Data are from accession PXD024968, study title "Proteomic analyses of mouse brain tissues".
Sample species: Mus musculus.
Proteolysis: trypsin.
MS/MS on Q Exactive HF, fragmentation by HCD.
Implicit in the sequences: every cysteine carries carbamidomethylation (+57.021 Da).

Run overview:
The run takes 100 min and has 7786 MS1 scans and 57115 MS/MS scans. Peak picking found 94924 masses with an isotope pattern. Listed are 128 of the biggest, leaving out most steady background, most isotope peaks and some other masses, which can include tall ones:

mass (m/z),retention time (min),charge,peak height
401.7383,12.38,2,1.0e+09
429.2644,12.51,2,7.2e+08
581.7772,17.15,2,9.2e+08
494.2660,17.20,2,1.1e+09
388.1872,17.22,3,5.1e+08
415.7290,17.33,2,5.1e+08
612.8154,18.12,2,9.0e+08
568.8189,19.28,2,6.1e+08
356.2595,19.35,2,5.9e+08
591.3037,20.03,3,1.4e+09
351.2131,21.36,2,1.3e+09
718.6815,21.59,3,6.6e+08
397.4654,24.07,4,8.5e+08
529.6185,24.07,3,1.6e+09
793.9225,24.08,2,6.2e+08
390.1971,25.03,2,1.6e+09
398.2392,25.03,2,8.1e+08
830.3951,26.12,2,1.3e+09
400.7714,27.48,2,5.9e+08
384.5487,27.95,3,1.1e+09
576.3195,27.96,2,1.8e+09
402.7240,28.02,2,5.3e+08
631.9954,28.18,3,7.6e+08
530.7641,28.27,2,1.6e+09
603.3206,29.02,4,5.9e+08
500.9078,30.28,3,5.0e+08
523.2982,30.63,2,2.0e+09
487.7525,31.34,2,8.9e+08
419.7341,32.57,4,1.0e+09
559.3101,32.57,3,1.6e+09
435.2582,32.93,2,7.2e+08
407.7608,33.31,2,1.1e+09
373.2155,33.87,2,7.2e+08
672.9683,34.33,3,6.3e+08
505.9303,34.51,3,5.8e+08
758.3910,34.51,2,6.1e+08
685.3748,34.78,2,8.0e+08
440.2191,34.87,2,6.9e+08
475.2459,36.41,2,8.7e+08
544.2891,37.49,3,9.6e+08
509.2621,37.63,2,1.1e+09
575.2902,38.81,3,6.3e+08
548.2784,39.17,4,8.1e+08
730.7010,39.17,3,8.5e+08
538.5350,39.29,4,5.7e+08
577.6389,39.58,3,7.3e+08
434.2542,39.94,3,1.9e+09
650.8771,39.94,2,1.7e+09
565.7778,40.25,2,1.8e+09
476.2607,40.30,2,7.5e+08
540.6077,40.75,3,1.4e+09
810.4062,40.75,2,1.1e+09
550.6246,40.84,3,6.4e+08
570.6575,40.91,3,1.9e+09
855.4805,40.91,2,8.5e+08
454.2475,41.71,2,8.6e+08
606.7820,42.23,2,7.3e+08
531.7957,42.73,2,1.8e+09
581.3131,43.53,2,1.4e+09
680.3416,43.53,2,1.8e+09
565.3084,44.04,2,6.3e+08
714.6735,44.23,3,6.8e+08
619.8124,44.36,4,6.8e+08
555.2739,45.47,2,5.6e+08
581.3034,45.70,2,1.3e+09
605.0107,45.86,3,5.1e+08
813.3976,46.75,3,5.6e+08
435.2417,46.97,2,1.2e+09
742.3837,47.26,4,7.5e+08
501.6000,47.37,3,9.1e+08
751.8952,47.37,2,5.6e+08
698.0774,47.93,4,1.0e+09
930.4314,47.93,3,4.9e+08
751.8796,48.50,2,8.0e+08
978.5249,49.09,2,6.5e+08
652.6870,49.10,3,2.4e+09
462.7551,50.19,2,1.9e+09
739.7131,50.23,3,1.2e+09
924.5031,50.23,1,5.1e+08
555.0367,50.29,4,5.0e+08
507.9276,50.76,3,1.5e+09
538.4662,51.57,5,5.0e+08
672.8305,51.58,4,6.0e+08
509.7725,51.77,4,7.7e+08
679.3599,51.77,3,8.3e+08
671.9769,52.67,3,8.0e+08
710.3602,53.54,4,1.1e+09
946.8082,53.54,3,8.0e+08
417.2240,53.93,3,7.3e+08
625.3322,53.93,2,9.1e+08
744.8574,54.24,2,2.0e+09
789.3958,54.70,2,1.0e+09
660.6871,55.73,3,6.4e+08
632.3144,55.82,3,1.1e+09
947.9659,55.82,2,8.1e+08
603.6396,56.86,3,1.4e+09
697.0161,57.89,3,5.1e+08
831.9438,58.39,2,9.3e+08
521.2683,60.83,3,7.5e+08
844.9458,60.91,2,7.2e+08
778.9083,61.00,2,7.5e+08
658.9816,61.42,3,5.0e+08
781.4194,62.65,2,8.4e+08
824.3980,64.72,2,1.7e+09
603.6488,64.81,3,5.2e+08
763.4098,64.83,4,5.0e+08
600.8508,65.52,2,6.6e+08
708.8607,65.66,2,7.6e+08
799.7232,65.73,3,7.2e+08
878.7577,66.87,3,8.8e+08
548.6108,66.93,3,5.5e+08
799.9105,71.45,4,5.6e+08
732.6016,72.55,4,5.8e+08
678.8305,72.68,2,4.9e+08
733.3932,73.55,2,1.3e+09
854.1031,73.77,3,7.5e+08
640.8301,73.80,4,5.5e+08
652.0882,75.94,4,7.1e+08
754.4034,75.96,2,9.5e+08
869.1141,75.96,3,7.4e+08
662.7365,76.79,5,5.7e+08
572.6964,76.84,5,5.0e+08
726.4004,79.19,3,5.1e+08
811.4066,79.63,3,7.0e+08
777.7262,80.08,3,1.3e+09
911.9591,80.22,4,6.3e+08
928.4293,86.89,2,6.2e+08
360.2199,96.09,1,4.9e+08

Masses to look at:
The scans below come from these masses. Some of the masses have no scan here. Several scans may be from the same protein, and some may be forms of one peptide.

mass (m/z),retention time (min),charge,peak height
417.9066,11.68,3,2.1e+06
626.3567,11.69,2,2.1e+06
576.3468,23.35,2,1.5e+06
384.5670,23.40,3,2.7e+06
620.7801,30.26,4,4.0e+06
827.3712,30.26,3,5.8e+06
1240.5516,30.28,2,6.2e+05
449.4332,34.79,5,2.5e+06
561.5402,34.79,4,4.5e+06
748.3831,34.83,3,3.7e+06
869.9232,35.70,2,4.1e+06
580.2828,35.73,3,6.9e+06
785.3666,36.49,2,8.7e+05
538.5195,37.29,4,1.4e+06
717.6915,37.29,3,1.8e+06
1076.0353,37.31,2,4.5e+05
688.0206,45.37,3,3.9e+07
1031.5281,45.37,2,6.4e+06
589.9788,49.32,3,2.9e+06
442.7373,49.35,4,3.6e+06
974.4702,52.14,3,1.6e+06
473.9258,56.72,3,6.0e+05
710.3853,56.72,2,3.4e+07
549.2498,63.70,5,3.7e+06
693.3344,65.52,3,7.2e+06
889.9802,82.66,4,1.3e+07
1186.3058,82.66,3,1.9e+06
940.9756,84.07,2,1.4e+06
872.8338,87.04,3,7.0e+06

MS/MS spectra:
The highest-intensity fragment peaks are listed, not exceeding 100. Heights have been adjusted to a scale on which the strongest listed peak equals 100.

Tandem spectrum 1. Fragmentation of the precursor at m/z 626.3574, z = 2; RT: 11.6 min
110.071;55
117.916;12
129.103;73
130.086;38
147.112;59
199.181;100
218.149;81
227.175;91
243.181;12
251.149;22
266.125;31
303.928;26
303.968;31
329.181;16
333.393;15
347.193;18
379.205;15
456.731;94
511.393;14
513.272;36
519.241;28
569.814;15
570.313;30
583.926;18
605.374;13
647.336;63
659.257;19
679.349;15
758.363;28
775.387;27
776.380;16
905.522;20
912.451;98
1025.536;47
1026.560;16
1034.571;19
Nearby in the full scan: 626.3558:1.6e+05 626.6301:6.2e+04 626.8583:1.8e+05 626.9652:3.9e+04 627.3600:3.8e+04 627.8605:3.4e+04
Best candidate: ILIHQKGDEAK
Confidence in the match: confident, 99%
Source protein: Titin (Ttn, A2ASS6)
Identified fragments:
147.112	y1
218.149	y2
347.193	y3
519.241	y5
647.336	y6
775.387	y7
912.451	y8
456.731	y8^2+
1025.536	y9
513.272	y9^2+
569.814	y10^2+
227.175	b2
605.374	b5
905.522	b8
1034.571	b9
129.103	y1-H2O
130.086	y1-NH3
329.181	y3-H2O
758.363	y7-NH3
199.181	a2
251.149	int. IH
266.125	int. HQ
110.071	Imm-H

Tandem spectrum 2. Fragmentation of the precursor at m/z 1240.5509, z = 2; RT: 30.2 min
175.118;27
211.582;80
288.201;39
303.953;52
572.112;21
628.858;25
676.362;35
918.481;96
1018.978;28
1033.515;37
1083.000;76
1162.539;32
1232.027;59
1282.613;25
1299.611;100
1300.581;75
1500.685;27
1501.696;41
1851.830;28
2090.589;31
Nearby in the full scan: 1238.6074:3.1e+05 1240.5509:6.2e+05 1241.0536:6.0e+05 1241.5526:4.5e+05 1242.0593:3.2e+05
Best candidate: AEDQGQYTCKHEDLETSAELR
Confidence in the match: confident, 99%
Source protein: Titin (Ttn, A2ASS6)
Identified fragments:
175.118	y1
288.201	y2
676.362	y6
918.481	y8
1033.515	y9
1162.539	y10
1299.611	y11
1851.830	y15
1018.978	y17^2+
1083.000	y18^2+
1232.027	p-NH3^2+

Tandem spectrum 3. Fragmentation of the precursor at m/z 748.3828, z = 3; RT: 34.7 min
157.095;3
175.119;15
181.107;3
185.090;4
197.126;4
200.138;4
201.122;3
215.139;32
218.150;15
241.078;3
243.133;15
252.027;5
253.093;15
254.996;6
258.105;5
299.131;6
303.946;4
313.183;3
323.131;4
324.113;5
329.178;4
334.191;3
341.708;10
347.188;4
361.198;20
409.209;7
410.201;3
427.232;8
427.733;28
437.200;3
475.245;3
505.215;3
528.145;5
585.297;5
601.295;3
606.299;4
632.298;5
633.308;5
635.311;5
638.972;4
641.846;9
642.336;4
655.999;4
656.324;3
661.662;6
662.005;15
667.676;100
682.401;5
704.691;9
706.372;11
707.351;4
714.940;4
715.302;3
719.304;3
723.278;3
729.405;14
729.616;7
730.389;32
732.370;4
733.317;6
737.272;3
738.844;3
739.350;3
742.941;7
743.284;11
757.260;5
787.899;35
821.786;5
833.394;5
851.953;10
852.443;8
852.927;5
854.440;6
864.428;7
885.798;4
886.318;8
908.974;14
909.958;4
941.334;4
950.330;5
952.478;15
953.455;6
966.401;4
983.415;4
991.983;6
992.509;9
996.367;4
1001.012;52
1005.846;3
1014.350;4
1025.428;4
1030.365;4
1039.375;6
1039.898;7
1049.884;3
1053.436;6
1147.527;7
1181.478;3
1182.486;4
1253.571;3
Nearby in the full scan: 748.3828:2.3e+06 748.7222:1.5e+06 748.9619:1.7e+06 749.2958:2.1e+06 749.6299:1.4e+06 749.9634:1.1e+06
Best candidate: LEPSNKYEISIDGDRHTLR
Confidence in the match: confident, 99%
Source protein: Titin (Ttn, A2ASS6)
Identified fragments:
175.119	y1
682.401	y5
341.708	y5^2+
427.733	y7^2+
585.297	y10^2+
641.846	y11^2+
706.372	y12^2+
787.899	y13^2+
851.953	y14^2+
908.974	y15^2+
952.478	y16^2+
1001.012	y17^2+
667.676	y17^3+
243.133	b2
992.509	y17-NH3^2+
409.209	b4-H2O
215.139	a2
427.232	int. PSNK

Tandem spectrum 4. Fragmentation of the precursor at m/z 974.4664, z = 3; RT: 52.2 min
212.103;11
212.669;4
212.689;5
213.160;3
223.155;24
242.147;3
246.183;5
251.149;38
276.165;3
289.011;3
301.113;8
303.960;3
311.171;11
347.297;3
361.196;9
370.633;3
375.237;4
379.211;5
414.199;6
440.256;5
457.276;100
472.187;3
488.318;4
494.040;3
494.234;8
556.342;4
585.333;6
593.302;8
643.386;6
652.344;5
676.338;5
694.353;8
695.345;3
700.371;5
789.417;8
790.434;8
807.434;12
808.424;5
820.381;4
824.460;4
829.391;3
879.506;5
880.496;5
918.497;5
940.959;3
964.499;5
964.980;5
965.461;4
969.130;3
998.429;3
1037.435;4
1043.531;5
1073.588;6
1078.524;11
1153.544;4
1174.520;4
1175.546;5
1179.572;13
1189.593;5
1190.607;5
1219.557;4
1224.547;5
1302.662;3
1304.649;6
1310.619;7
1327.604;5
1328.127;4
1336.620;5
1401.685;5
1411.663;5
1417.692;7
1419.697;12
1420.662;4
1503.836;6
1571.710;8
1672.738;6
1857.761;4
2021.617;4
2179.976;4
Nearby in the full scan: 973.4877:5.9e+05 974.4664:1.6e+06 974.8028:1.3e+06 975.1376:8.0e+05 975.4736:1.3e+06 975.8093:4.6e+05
Best candidate: HLQDVTLKEGQTCTMTCQFSVPNVK
Confidence in the match: confident, 99%
Source protein: Titin (Ttn, A2ASS6)
Identified fragments:
246.183	y2
457.276	y4
556.342	y5
643.386	y6
790.434	y7
918.497	y8
1078.524	y9
1179.572	y10
1310.619	y11
1411.663	y12
1571.710	y13
1672.738	y14
251.149	b2
379.211	b3
494.234	b4
593.302	b5
694.353	b6
807.434	b7
440.256	y4-NH3
1327.604	y23-NH3^2+
361.196	b3-H2O
676.338	b6-H2O
789.417	b7-H2O
1174.520	b20-H2O^2+
1224.547	b21-NH3^2+
223.155	a2
212.103	int. PN
311.171	int. VPN

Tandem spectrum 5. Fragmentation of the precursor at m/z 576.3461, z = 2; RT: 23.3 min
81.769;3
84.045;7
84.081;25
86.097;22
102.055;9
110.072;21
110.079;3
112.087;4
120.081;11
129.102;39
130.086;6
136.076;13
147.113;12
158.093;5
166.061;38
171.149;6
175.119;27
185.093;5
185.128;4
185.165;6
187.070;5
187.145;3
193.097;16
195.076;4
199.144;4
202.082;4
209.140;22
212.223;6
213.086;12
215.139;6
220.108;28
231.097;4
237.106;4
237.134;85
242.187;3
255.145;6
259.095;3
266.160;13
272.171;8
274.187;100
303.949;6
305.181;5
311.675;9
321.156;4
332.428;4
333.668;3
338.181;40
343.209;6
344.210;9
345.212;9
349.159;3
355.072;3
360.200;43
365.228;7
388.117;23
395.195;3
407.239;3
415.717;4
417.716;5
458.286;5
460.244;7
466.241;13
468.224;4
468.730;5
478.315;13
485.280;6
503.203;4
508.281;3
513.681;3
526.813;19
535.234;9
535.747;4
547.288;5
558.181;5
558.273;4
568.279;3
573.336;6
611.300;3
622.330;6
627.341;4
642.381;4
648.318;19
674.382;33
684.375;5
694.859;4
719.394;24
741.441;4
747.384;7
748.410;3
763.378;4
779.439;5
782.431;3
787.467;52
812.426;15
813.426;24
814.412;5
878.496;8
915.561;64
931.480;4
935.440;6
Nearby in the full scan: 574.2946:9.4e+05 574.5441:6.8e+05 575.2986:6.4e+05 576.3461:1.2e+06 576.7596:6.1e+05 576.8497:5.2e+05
Best candidate: VHKLTIADVR
Confidence in the match: confident, 99%
Source protein: Titin (Ttn, A2ASS6)
Identified fragments:
175.119	y1
274.187	y2
573.336	y5
674.382	y6
787.467	y7
915.561	y8
458.286	y8^2+
526.813	y9^2+
237.134	b2
365.228	b3
478.315	b4
158.093	y1-NH3
209.140	a2
185.128	int. IA
187.070	int. AD
187.145	int. LT-CO
215.139	int. LT
242.187	int. KL
266.160	int. HK
84.081	Imm-K-NH3
86.097	Imm-L/I
110.072	Imm-H
112.087	Imm-R-NH3

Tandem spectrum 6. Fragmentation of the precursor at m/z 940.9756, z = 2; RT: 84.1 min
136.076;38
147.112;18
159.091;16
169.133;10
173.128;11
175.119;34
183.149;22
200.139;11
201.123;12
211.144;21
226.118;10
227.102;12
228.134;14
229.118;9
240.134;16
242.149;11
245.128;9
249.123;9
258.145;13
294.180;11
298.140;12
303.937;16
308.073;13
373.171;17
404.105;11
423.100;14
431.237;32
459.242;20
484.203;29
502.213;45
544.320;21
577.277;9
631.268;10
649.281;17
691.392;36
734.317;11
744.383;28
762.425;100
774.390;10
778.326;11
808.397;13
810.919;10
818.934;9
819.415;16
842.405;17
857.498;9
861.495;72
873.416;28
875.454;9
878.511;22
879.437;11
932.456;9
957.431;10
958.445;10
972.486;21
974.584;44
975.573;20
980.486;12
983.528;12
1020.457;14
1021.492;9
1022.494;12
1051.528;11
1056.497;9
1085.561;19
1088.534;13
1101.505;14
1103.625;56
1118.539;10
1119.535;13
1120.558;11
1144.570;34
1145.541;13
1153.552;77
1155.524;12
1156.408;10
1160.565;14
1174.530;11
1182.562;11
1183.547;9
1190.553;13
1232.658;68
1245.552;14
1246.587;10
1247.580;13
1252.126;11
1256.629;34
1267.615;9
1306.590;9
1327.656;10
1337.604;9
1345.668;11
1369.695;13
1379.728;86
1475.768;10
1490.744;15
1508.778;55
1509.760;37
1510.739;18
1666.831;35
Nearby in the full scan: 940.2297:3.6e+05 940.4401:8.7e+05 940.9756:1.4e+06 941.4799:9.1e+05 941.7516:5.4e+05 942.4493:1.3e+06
Best candidate: DEKEFEELVAFIQQR
Confidence in the match: confident, 99%
Source protein: Titin (Ttn, A2ASS6)
Identified fragments:
175.119	y1
431.237	y3
544.320	y4
691.392	y5
762.425	y6
861.495	y7
974.584	y8
1103.625	y9
1232.658	y10
1379.728	y11
1508.778	y12
818.934	y13^2+
373.171	b3
502.213	b4
649.281	b5
778.326	b6
1020.457	b8
1119.535	b9
1190.553	b10
1337.604	b11
1490.744	y12-H2O
484.203	b4-H2O
631.268	b5-H2O
1101.505	b9-H2O
932.456	p-NH3^2+
240.134	int. EK-H2O
242.149	int. IQ
258.145	int. EK
Apparently also in the isolation window: VIFHPEFLSSTSPLLPVDYEEFVR [z=3] - y6 842.405, y7 957.431, b8 983.528, y8 1056.497, y9 1153.552

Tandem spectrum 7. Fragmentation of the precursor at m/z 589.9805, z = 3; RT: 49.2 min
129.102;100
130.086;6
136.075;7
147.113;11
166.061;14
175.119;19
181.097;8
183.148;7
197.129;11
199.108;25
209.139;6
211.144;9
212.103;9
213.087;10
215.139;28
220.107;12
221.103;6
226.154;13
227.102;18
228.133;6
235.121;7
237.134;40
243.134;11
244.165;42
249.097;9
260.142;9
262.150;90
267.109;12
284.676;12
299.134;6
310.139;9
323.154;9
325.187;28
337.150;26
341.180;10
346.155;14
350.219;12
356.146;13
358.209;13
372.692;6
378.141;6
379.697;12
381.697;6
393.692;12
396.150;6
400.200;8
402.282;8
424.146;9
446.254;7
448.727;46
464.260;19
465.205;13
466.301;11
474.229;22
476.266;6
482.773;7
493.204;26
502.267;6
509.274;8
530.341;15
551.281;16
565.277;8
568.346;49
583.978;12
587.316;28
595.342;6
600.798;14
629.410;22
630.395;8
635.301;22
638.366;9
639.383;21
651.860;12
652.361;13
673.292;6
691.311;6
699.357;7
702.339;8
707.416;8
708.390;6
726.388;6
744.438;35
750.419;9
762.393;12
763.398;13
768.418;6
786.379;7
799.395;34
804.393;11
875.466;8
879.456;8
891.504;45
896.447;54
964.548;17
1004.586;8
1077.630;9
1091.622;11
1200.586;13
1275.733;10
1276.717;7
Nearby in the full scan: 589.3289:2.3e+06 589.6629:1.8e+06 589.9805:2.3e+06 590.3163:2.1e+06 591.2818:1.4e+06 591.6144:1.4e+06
Best candidate: EIKLEMKPPDIPDSR
Confidence in the match: confident, 99%
Source protein: Titin (Ttn, A2ASS6)
Identified fragments:
175.119	y1
262.150	y2
474.229	y4
587.316	y5
702.339	y6
799.395	y7
400.200	y7^2+
896.447	y8
448.727	y8^2+
699.357	y12^2+
763.398	y13^2+
509.274	y13^3+
243.134	b2
466.301	b4-H2O
595.342	b5-H2O
726.388	b6-H2O
476.266	b8-H2O^2+
215.139	a2
583.978	p-H2O^3+
310.139	int. PPD
502.267	int. KLEM
635.301	int. PPDIPD
Apparently also in the isolation window: VHINPNSLFDVQVKR [z=3] - b2 237.134, b3 350.219, y3 402.282, b4 464.260, y4 530.341, y5 629.410, y6 744.438, b7 762.393, b8 875.466, y7 891.504, y8 1004.586, y9 1091.622

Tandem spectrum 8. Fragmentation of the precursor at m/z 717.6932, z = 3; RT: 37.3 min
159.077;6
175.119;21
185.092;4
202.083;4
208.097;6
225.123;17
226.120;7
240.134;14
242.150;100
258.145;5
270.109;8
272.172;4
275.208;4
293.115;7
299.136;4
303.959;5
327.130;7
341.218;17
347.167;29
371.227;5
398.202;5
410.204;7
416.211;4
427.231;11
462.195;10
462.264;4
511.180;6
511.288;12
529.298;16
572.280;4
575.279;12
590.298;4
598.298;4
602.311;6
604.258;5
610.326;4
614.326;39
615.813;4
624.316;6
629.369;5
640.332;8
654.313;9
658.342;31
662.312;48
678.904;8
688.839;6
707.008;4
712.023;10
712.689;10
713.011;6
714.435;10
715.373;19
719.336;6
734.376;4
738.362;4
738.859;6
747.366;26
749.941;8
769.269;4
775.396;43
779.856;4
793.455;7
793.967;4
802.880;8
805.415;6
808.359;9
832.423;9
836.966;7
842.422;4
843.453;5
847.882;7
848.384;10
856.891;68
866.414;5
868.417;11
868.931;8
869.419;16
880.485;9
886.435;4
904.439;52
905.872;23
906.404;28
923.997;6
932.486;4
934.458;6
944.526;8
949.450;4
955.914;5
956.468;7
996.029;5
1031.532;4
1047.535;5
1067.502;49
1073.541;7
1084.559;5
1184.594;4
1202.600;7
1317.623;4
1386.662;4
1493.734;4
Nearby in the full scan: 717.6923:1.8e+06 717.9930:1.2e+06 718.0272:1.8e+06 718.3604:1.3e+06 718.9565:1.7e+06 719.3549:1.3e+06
Best candidate: GTEKLEPSNKYEISIDGDR
Confidence in the match: confident, 99%
Source protein: Titin (Ttn, A2ASS6)
Identified fragments:
175.119	y1
347.167	y3
462.195	y4
575.279	y5
662.312	y6
775.396	y7
904.439	y8
1067.502	y9
598.298	y10^2+
1493.734	y13
747.366	y13^2+
932.486	y16^2+
159.077	b2
416.211	b4
529.298	b5
658.342	b6
842.422	b8
956.468	b9
1084.559	b10
624.316	b11^2+
688.839	b12^2+
886.435	y8-H2O
738.859	y13-NH3^2+
802.880	y14-H2O^2+
270.109	b3-H2O
398.202	b4-H2O
511.288	b5-H2O
640.332	b6-H2O
738.362	b7-NH3
712.023	p-NH3^3+
185.092	int. PS
202.083	int. SN
240.134	int. EK-H2O
258.145	int. EK
293.115	int. YE
299.136	int. PSN
371.227	int. EKL
427.231	int. PSNK
590.298	int. PSNKY
719.336	int. PSNKYE

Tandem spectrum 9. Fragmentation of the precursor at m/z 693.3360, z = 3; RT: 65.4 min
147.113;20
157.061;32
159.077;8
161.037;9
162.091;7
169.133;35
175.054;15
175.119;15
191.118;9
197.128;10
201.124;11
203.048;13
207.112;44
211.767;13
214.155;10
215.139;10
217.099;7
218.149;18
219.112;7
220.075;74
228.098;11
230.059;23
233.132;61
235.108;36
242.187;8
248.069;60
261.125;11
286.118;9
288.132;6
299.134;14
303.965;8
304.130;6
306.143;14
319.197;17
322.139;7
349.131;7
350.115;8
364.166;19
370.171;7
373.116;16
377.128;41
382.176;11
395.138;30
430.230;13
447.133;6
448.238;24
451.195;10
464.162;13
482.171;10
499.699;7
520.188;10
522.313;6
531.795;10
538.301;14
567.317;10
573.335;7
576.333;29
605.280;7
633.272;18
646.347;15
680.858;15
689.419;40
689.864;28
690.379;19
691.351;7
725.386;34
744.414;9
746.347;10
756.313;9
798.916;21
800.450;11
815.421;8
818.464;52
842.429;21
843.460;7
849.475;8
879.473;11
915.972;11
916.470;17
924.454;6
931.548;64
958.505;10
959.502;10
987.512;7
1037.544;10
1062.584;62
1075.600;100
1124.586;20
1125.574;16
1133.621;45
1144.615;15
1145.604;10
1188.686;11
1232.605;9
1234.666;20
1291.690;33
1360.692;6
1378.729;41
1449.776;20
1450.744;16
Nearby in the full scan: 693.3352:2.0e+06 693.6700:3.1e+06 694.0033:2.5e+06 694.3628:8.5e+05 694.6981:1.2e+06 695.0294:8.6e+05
Best candidate: CSFSFASGTAMLELKETAK
Confidence in the match: confident, 99%
Source protein: Titin (Ttn, A2ASS6)
Identified fragments:
147.113	y1
218.149	y2
319.197	y3
448.238	y4
576.333	y5
689.419	y6
818.464	y7
931.548	y8
1062.584	y9
531.795	y9^2+
1133.621	y10
567.317	y10^2+
1234.666	y11
1291.690	y12
646.347	y12^2+
1378.729	y13
689.864	y13^2+
1449.776	y14
725.386	y14^2+
798.916	y15^2+
842.429	y16^2+
915.972	y17^2+
248.069	b2
395.138	b3
482.171	b4
201.124	y2-NH3
430.230	y4-H2O
800.450	y7-H2O
1360.692	y13-H2O
680.858	y13-H2O^2+
230.059	b2-H2O
377.128	b3-H2O
464.162	b4-H2O
220.075	a2
159.077	int. AS
191.118	int. FA-CO
207.112	int. SF-CO
217.099	int. SF-H2O
219.112	int. FA
235.108	int. SF
242.187	int. LK
288.132	int. SFA-H2O
304.130	int. TAM
306.143	int. SFA
322.139	int. SFS
364.166	int. FSF-H2O
382.176	int. FSF
916.470	y17^2+ M+1

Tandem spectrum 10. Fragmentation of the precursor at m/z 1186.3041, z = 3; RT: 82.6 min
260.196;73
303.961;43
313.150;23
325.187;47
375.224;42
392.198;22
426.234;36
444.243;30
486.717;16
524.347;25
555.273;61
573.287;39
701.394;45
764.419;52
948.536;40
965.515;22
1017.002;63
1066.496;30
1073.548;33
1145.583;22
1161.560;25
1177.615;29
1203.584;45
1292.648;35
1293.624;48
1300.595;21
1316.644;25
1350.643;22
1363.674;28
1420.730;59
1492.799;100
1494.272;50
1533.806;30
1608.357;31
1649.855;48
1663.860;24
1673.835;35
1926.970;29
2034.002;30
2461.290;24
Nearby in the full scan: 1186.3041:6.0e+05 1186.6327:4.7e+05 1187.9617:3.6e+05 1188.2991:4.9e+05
Best candidate: LTQTEPVTLIKDIENQTVLKDNDAIFEIDIK
Confidence in the match: fairly confident, 90%
Source protein: Titin (Ttn, A2ASS6)
Identified fragments:
260.196	y2
375.224	y3
764.419	y6
948.536	y8
1177.615	y10
1292.648	y11
1420.730	y12
1533.806	y13
2461.290	y21
1492.799	y26^2+
444.243	b4
573.287	b5
325.187	b3-H2O
426.234	b4-H2O
555.273	b5-H2O
965.515	b9-H2O
524.347	int. PVTLI

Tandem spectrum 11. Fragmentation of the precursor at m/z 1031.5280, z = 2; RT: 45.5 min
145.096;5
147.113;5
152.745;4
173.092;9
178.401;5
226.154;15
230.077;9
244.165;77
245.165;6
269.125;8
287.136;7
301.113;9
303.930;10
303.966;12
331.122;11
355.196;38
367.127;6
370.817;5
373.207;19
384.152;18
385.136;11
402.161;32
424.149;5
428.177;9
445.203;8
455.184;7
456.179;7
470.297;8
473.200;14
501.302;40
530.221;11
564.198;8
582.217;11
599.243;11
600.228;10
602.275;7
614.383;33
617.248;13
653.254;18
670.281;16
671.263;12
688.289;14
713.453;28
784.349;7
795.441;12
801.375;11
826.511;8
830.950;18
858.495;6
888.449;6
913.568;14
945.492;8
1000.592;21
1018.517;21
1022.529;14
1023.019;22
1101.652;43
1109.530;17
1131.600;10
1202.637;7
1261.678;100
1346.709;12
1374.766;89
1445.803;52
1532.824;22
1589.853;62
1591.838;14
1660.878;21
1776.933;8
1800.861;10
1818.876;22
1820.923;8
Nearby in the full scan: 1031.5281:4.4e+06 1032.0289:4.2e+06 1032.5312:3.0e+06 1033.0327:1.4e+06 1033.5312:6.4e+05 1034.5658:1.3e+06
Best candidate: ATNDAGSALCTSSIVIKEPK
Confidence in the match: confident, 99%
Source protein: Titin (Ttn, A2ASS6)
Identified fragments:
147.113	y1
244.165	y2
373.207	y3
501.302	y4
614.383	y5
713.453	y6
913.568	y8
1000.592	y9
1101.652	y10
1261.678	y11
1374.766	y12
1445.803	y13
1532.824	y14
1589.853	y15
795.441	y15^2+
1660.878	y16
830.950	y16^2+
888.449	y17^2+
945.492	y18^2+
173.092	b2
287.136	b3
402.161	b4
473.200	b5
530.221	b6
617.248	b7
688.289	b8
801.375	b9
1818.876	b18
226.154	y2-H2O
355.196	y3-H2O
269.125	b3-H2O
384.152	b4-H2O
385.136	b4-NH3
455.184	b5-H2O
456.179	b5-NH3
599.243	b7-H2O
600.228	b7-NH3
670.281	b8-H2O
671.263	b8-NH3
784.349	b9-NH3
1800.861	b18-H2O
145.096	a2
445.203	a5
1022.529	p-H2O^2+
1023.019	p-NH3^2+
230.077	int. ND
301.113	int. NDA
331.122	int. TND
470.297	int. VIKE

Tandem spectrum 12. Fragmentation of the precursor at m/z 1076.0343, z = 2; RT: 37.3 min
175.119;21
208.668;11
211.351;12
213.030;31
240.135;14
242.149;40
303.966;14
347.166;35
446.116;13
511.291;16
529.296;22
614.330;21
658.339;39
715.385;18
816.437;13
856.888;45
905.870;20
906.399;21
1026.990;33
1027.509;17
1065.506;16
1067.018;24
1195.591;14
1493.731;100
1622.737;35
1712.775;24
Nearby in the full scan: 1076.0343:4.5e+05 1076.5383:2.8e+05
Same neutral mass as scan 8, at another charge and at about the same time. Shared peaks include that scan's b5, b6, y1, y3 and y13.
Best candidate: GTEKLEPSNKYEISIDGDR
Confidence in the match: fairly confident, 90%
Source protein: Titin (Ttn, A2ASS6)
Identified fragments:
175.119	y1
347.166	y3
1195.591	y10
1493.731	y13
529.296	b5
658.339	b6
511.291	b5-H2O
1067.018	p-H2O^2+

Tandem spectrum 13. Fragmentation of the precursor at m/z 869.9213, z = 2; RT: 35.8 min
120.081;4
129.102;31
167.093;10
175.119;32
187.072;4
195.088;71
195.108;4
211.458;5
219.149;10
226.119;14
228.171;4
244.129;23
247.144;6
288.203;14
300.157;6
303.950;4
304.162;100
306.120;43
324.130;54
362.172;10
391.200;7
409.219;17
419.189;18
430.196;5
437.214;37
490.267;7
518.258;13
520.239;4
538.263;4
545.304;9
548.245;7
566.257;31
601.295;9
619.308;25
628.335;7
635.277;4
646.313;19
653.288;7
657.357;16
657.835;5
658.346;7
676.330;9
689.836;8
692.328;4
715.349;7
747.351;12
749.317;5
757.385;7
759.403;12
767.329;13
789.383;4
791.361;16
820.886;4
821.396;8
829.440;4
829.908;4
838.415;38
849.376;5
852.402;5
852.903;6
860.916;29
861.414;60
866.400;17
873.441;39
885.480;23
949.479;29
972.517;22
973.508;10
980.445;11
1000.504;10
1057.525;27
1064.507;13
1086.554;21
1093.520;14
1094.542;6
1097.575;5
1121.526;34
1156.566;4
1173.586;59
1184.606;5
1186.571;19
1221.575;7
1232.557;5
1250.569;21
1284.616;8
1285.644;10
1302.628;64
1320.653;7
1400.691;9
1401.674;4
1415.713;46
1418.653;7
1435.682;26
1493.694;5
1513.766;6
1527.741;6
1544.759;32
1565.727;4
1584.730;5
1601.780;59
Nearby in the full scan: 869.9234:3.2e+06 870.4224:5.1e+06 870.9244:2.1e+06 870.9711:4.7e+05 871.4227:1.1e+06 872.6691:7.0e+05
Best candidate: HGEIESNVNLQVDER
Confidence in the match: confident, 99%
Source protein: Titin (Ttn, A2ASS6)
Identified fragments:
175.119	y1
304.162	y2
419.189	y3
518.258	y4
646.313	y5
759.403	y6
873.441	y7
972.517	y8
1086.554	y9
1173.586	y10
1302.628	y11
1415.713	y12
1544.759	y13
1601.780	y14
195.088	b2
324.130	b3
437.214	b4
566.257	b5
653.288	b6
767.329	b7
866.400	b8
980.445	b9
1093.520	b10
1221.575	b11
1320.653	b12
1435.682	b13
1156.566	y10-NH3
1284.616	y11-H2O
1527.741	y13-NH3
306.120	b3-H2O
548.245	b5-H2O
635.277	b6-H2O
749.317	b7-H2O
849.376	b8-NH3
538.263	b10-H2O^2+
1418.653	b13-NH3
167.093	a2
409.219	a4
860.916	p-H2O^2+
861.414	p-NH3^2+
187.072	int. GE
300.157	int. GEI
430.196	int. ESNV

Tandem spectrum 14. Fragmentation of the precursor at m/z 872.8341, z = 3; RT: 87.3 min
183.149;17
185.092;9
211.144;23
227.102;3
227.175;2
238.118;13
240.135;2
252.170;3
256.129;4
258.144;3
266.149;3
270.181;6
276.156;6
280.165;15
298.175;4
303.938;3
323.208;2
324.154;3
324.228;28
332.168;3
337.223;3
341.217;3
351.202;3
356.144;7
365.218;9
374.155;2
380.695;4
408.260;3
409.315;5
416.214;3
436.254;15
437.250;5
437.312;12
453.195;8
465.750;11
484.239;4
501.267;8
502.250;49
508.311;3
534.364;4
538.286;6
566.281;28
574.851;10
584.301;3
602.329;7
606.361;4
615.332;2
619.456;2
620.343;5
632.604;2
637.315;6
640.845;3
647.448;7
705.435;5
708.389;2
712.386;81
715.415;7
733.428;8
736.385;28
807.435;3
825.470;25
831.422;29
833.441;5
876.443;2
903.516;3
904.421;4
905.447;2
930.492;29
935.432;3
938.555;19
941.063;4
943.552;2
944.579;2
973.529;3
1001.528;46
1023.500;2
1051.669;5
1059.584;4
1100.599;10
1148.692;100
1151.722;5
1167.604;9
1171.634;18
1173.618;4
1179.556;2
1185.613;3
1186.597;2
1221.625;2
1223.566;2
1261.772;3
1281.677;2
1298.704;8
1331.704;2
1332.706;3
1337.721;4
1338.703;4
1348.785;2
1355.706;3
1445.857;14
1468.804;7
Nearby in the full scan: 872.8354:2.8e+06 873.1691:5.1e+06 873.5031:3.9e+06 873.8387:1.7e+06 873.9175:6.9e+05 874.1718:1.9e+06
Best candidate: AVPPEEIPPAVAPSIPLLLPLPEEK
Confidence in the match: confident, 99%
Source protein: Titin (Ttn, A2ASS6)
Identified fragments:
276.156	y2
502.250	y4
615.332	y5
712.386	y6
825.470	y7
938.555	y8
1148.692	y10
574.851	y10^2+
1261.772	y11
1445.857	y13
941.063	y18^2+
365.218	b4
736.385	b7
833.441	b8
930.492	b9
1001.528	b10
1100.599	b11
1171.634	b12
1355.706	b14
1468.804	b15
258.144	y2-H2O
484.239	y4-H2O
1337.721	b14-H2O
337.223	a4
708.389	a7
973.529	a10
183.149	int. IP-CO
185.092	int. PS
211.144	int. IP
227.102	int. PE
227.175	int. LL
238.118	int. APS-H2O
256.129	int. APS
266.149	int. PPA
280.165	int. PSI-H2O
298.175	int. PSI
324.154	int. PPE
324.228	int. IPL
356.144	int. PEE
436.254	int. PPAVA
437.312	int. IPLL
453.195	int. PPEE
508.311	int. PSIPL
534.364	int. PLLLP
566.281	int. PPEEI
647.448	int. PLLLPL

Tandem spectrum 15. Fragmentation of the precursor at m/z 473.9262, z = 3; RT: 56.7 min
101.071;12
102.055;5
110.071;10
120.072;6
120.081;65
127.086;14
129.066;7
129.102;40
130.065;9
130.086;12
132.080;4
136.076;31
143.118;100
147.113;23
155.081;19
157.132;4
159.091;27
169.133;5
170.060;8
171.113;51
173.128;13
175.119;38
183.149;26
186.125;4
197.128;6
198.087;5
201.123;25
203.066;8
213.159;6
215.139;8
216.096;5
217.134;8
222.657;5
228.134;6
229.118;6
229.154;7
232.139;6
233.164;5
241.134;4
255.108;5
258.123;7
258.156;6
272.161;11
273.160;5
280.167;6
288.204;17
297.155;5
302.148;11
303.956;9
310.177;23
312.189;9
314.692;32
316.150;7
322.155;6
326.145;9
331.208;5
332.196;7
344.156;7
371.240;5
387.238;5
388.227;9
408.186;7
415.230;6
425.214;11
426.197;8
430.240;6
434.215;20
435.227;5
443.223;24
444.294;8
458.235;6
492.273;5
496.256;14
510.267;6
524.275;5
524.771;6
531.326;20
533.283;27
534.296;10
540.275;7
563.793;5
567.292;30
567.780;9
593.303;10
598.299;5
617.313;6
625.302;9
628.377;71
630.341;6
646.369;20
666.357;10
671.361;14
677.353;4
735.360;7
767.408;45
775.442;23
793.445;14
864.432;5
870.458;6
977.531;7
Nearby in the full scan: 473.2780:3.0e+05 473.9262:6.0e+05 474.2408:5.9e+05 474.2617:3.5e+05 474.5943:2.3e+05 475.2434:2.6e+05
Best candidate: VAGSQPITVAWYK
Confidence in the match: confident, 99%
Source protein: Titin (Ttn, A2ASS6)
Identified fragments:
147.113	y1
310.177	y2
496.256	y3
567.292	y4
666.357	y5
767.408	y6
977.531	y8
171.113	b2
228.134	b3
443.223	b5
540.275	b6
129.102	y1-H2O
130.086	y1-NH3
297.155	b4-H2O
425.214	b5-H2O
426.197	b5-NH3
143.118	a2
415.230	a5
198.087	int. AGS-H2O
216.096	int. AGS
272.161	int. TVA
312.189	int. PIT
344.156	int. AGSQ
101.071	Imm-Q
136.076	Imm-Y
159.091	Imm-W
Apparently also in the isolation window: GPFLVAMGR [z=2] - b2 155.081, y1 175.119, y2 232.139, b3 302.148, y4 434.215, y5 533.283, y6 646.369

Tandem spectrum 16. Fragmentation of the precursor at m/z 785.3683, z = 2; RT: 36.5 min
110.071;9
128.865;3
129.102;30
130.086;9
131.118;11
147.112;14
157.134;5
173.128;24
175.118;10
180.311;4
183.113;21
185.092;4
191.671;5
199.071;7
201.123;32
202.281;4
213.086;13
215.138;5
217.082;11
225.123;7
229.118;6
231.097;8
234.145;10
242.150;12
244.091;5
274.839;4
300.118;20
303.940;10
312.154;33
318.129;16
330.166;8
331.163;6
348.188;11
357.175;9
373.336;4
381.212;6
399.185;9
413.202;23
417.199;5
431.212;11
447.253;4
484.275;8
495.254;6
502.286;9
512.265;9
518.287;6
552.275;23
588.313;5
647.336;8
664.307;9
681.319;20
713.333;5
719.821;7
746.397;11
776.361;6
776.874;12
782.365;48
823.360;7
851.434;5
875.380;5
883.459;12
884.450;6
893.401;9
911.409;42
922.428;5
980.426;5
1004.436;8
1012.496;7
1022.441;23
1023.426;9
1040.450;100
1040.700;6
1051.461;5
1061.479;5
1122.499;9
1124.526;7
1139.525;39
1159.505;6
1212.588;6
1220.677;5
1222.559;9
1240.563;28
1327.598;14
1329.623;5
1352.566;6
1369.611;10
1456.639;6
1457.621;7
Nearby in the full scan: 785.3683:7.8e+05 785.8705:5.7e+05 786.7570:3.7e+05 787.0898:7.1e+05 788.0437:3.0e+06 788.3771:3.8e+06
Best candidate: LSETVEETEGNSFK
Confidence in the match: confident, 99%
Source protein: Titin (Ttn, A2ASS6)
Identified fragments:
147.112	y1
381.212	y3
495.254	y4
552.275	y5
681.319	y6
782.365	y7
911.409	y8
1040.450	y9
1139.525	y10
1240.563	y11
1369.611	y12
1456.639	y13
201.123	b2
330.166	b3
431.212	b4
129.102	y1-H2O
130.086	y1-NH3
893.401	y8-H2O
1022.441	y9-H2O
1023.426	y9-NH3
1122.499	y10-NH3
1222.559	y11-H2O
719.821	y13-H2O^2+
183.113	b2-H2O
312.154	b3-H2O
413.202	b4-H2O
512.265	b5-H2O
173.128	a2
776.361	p-H2O^2+
199.071	int. SE-H2O
213.086	int. ET-H2O
217.082	int. SE
229.118	int. VE
231.097	int. ET
300.118	int. SET-H2O
318.129	int. SET
417.199	int. SETV

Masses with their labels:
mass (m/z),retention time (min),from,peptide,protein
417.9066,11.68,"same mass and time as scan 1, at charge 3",ILIHQKGDEAK,Ttn
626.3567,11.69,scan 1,ILIHQKGDEAK,Ttn
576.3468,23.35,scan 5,VHKLTIADVR,Ttn
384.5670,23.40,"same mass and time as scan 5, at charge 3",VHKLTIADVR,Ttn
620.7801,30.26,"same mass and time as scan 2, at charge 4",AEDQGQYTCKHEDLETSAELR,Ttn
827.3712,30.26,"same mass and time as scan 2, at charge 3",AEDQGQYTCKHEDLETSAELR,Ttn
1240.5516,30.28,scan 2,AEDQGQYTCKHEDLETSAELR,Ttn
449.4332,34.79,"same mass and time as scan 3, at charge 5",LEPSNKYEISIDGDRHTLR,Ttn
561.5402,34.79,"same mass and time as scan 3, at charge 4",LEPSNKYEISIDGDRHTLR,Ttn
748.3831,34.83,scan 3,LEPSNKYEISIDGDRHTLR,Ttn
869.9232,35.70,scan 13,HGEIESNVNLQVDER,Ttn
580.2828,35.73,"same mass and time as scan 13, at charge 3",HGEIESNVNLQVDER,Ttn
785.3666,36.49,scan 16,LSETVEETEGNSFK,Ttn
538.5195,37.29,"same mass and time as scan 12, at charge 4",GTEKLEPSNKYEISIDGDR,Ttn
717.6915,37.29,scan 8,GTEKLEPSNKYEISIDGDR,Ttn
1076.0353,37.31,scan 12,GTEKLEPSNKYEISIDGDR,Ttn
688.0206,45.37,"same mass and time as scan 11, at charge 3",ATNDAGSALCTSSIVIKEPK,Ttn
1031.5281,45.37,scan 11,ATNDAGSALCTSSIVIKEPK,Ttn
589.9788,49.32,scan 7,EIKLEMKPPDIPDSR,Ttn
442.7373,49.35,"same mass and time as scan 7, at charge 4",EIKLEMKPPDIPDSR,Ttn
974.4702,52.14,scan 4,HLQDVTLKEGQTCTMTCQFSVPNVK,Ttn
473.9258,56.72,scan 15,VAGSQPITVAWYK,Ttn
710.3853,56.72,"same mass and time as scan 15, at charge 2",VAGSQPITVAWYK,Ttn
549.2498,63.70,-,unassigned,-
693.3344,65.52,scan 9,CSFSFASGTAMLELKETAK,Ttn
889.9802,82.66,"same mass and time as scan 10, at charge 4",LTQTEPVTLIKDIENQTVLKDNDAIFEIDIK,Ttn
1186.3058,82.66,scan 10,LTQTEPVTLIKDIENQTVLKDNDAIFEIDIK,Ttn
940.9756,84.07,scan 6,DEKEFEELVAFIQQR,Ttn
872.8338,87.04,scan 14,AVPPEEIPPAVAPSIPLLLPLPEEK,Ttn

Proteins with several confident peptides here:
- Scans 1, 2, 3, 4, 5, 6, 7, 8, 9, 10, 11, 12, 13, 14, 15 and 16: 15 peptides of Titin (Ttn, A2ASS6). These scans cover residues 9143-9156, 9161-9173, 9212-9231, 9280-9298, 9389-9399, 9421-9435, 9523-9568, 9581-9603, 9638-9662, 9686-9716, 9815-9829 and 9839-9863 of its 35213 residues.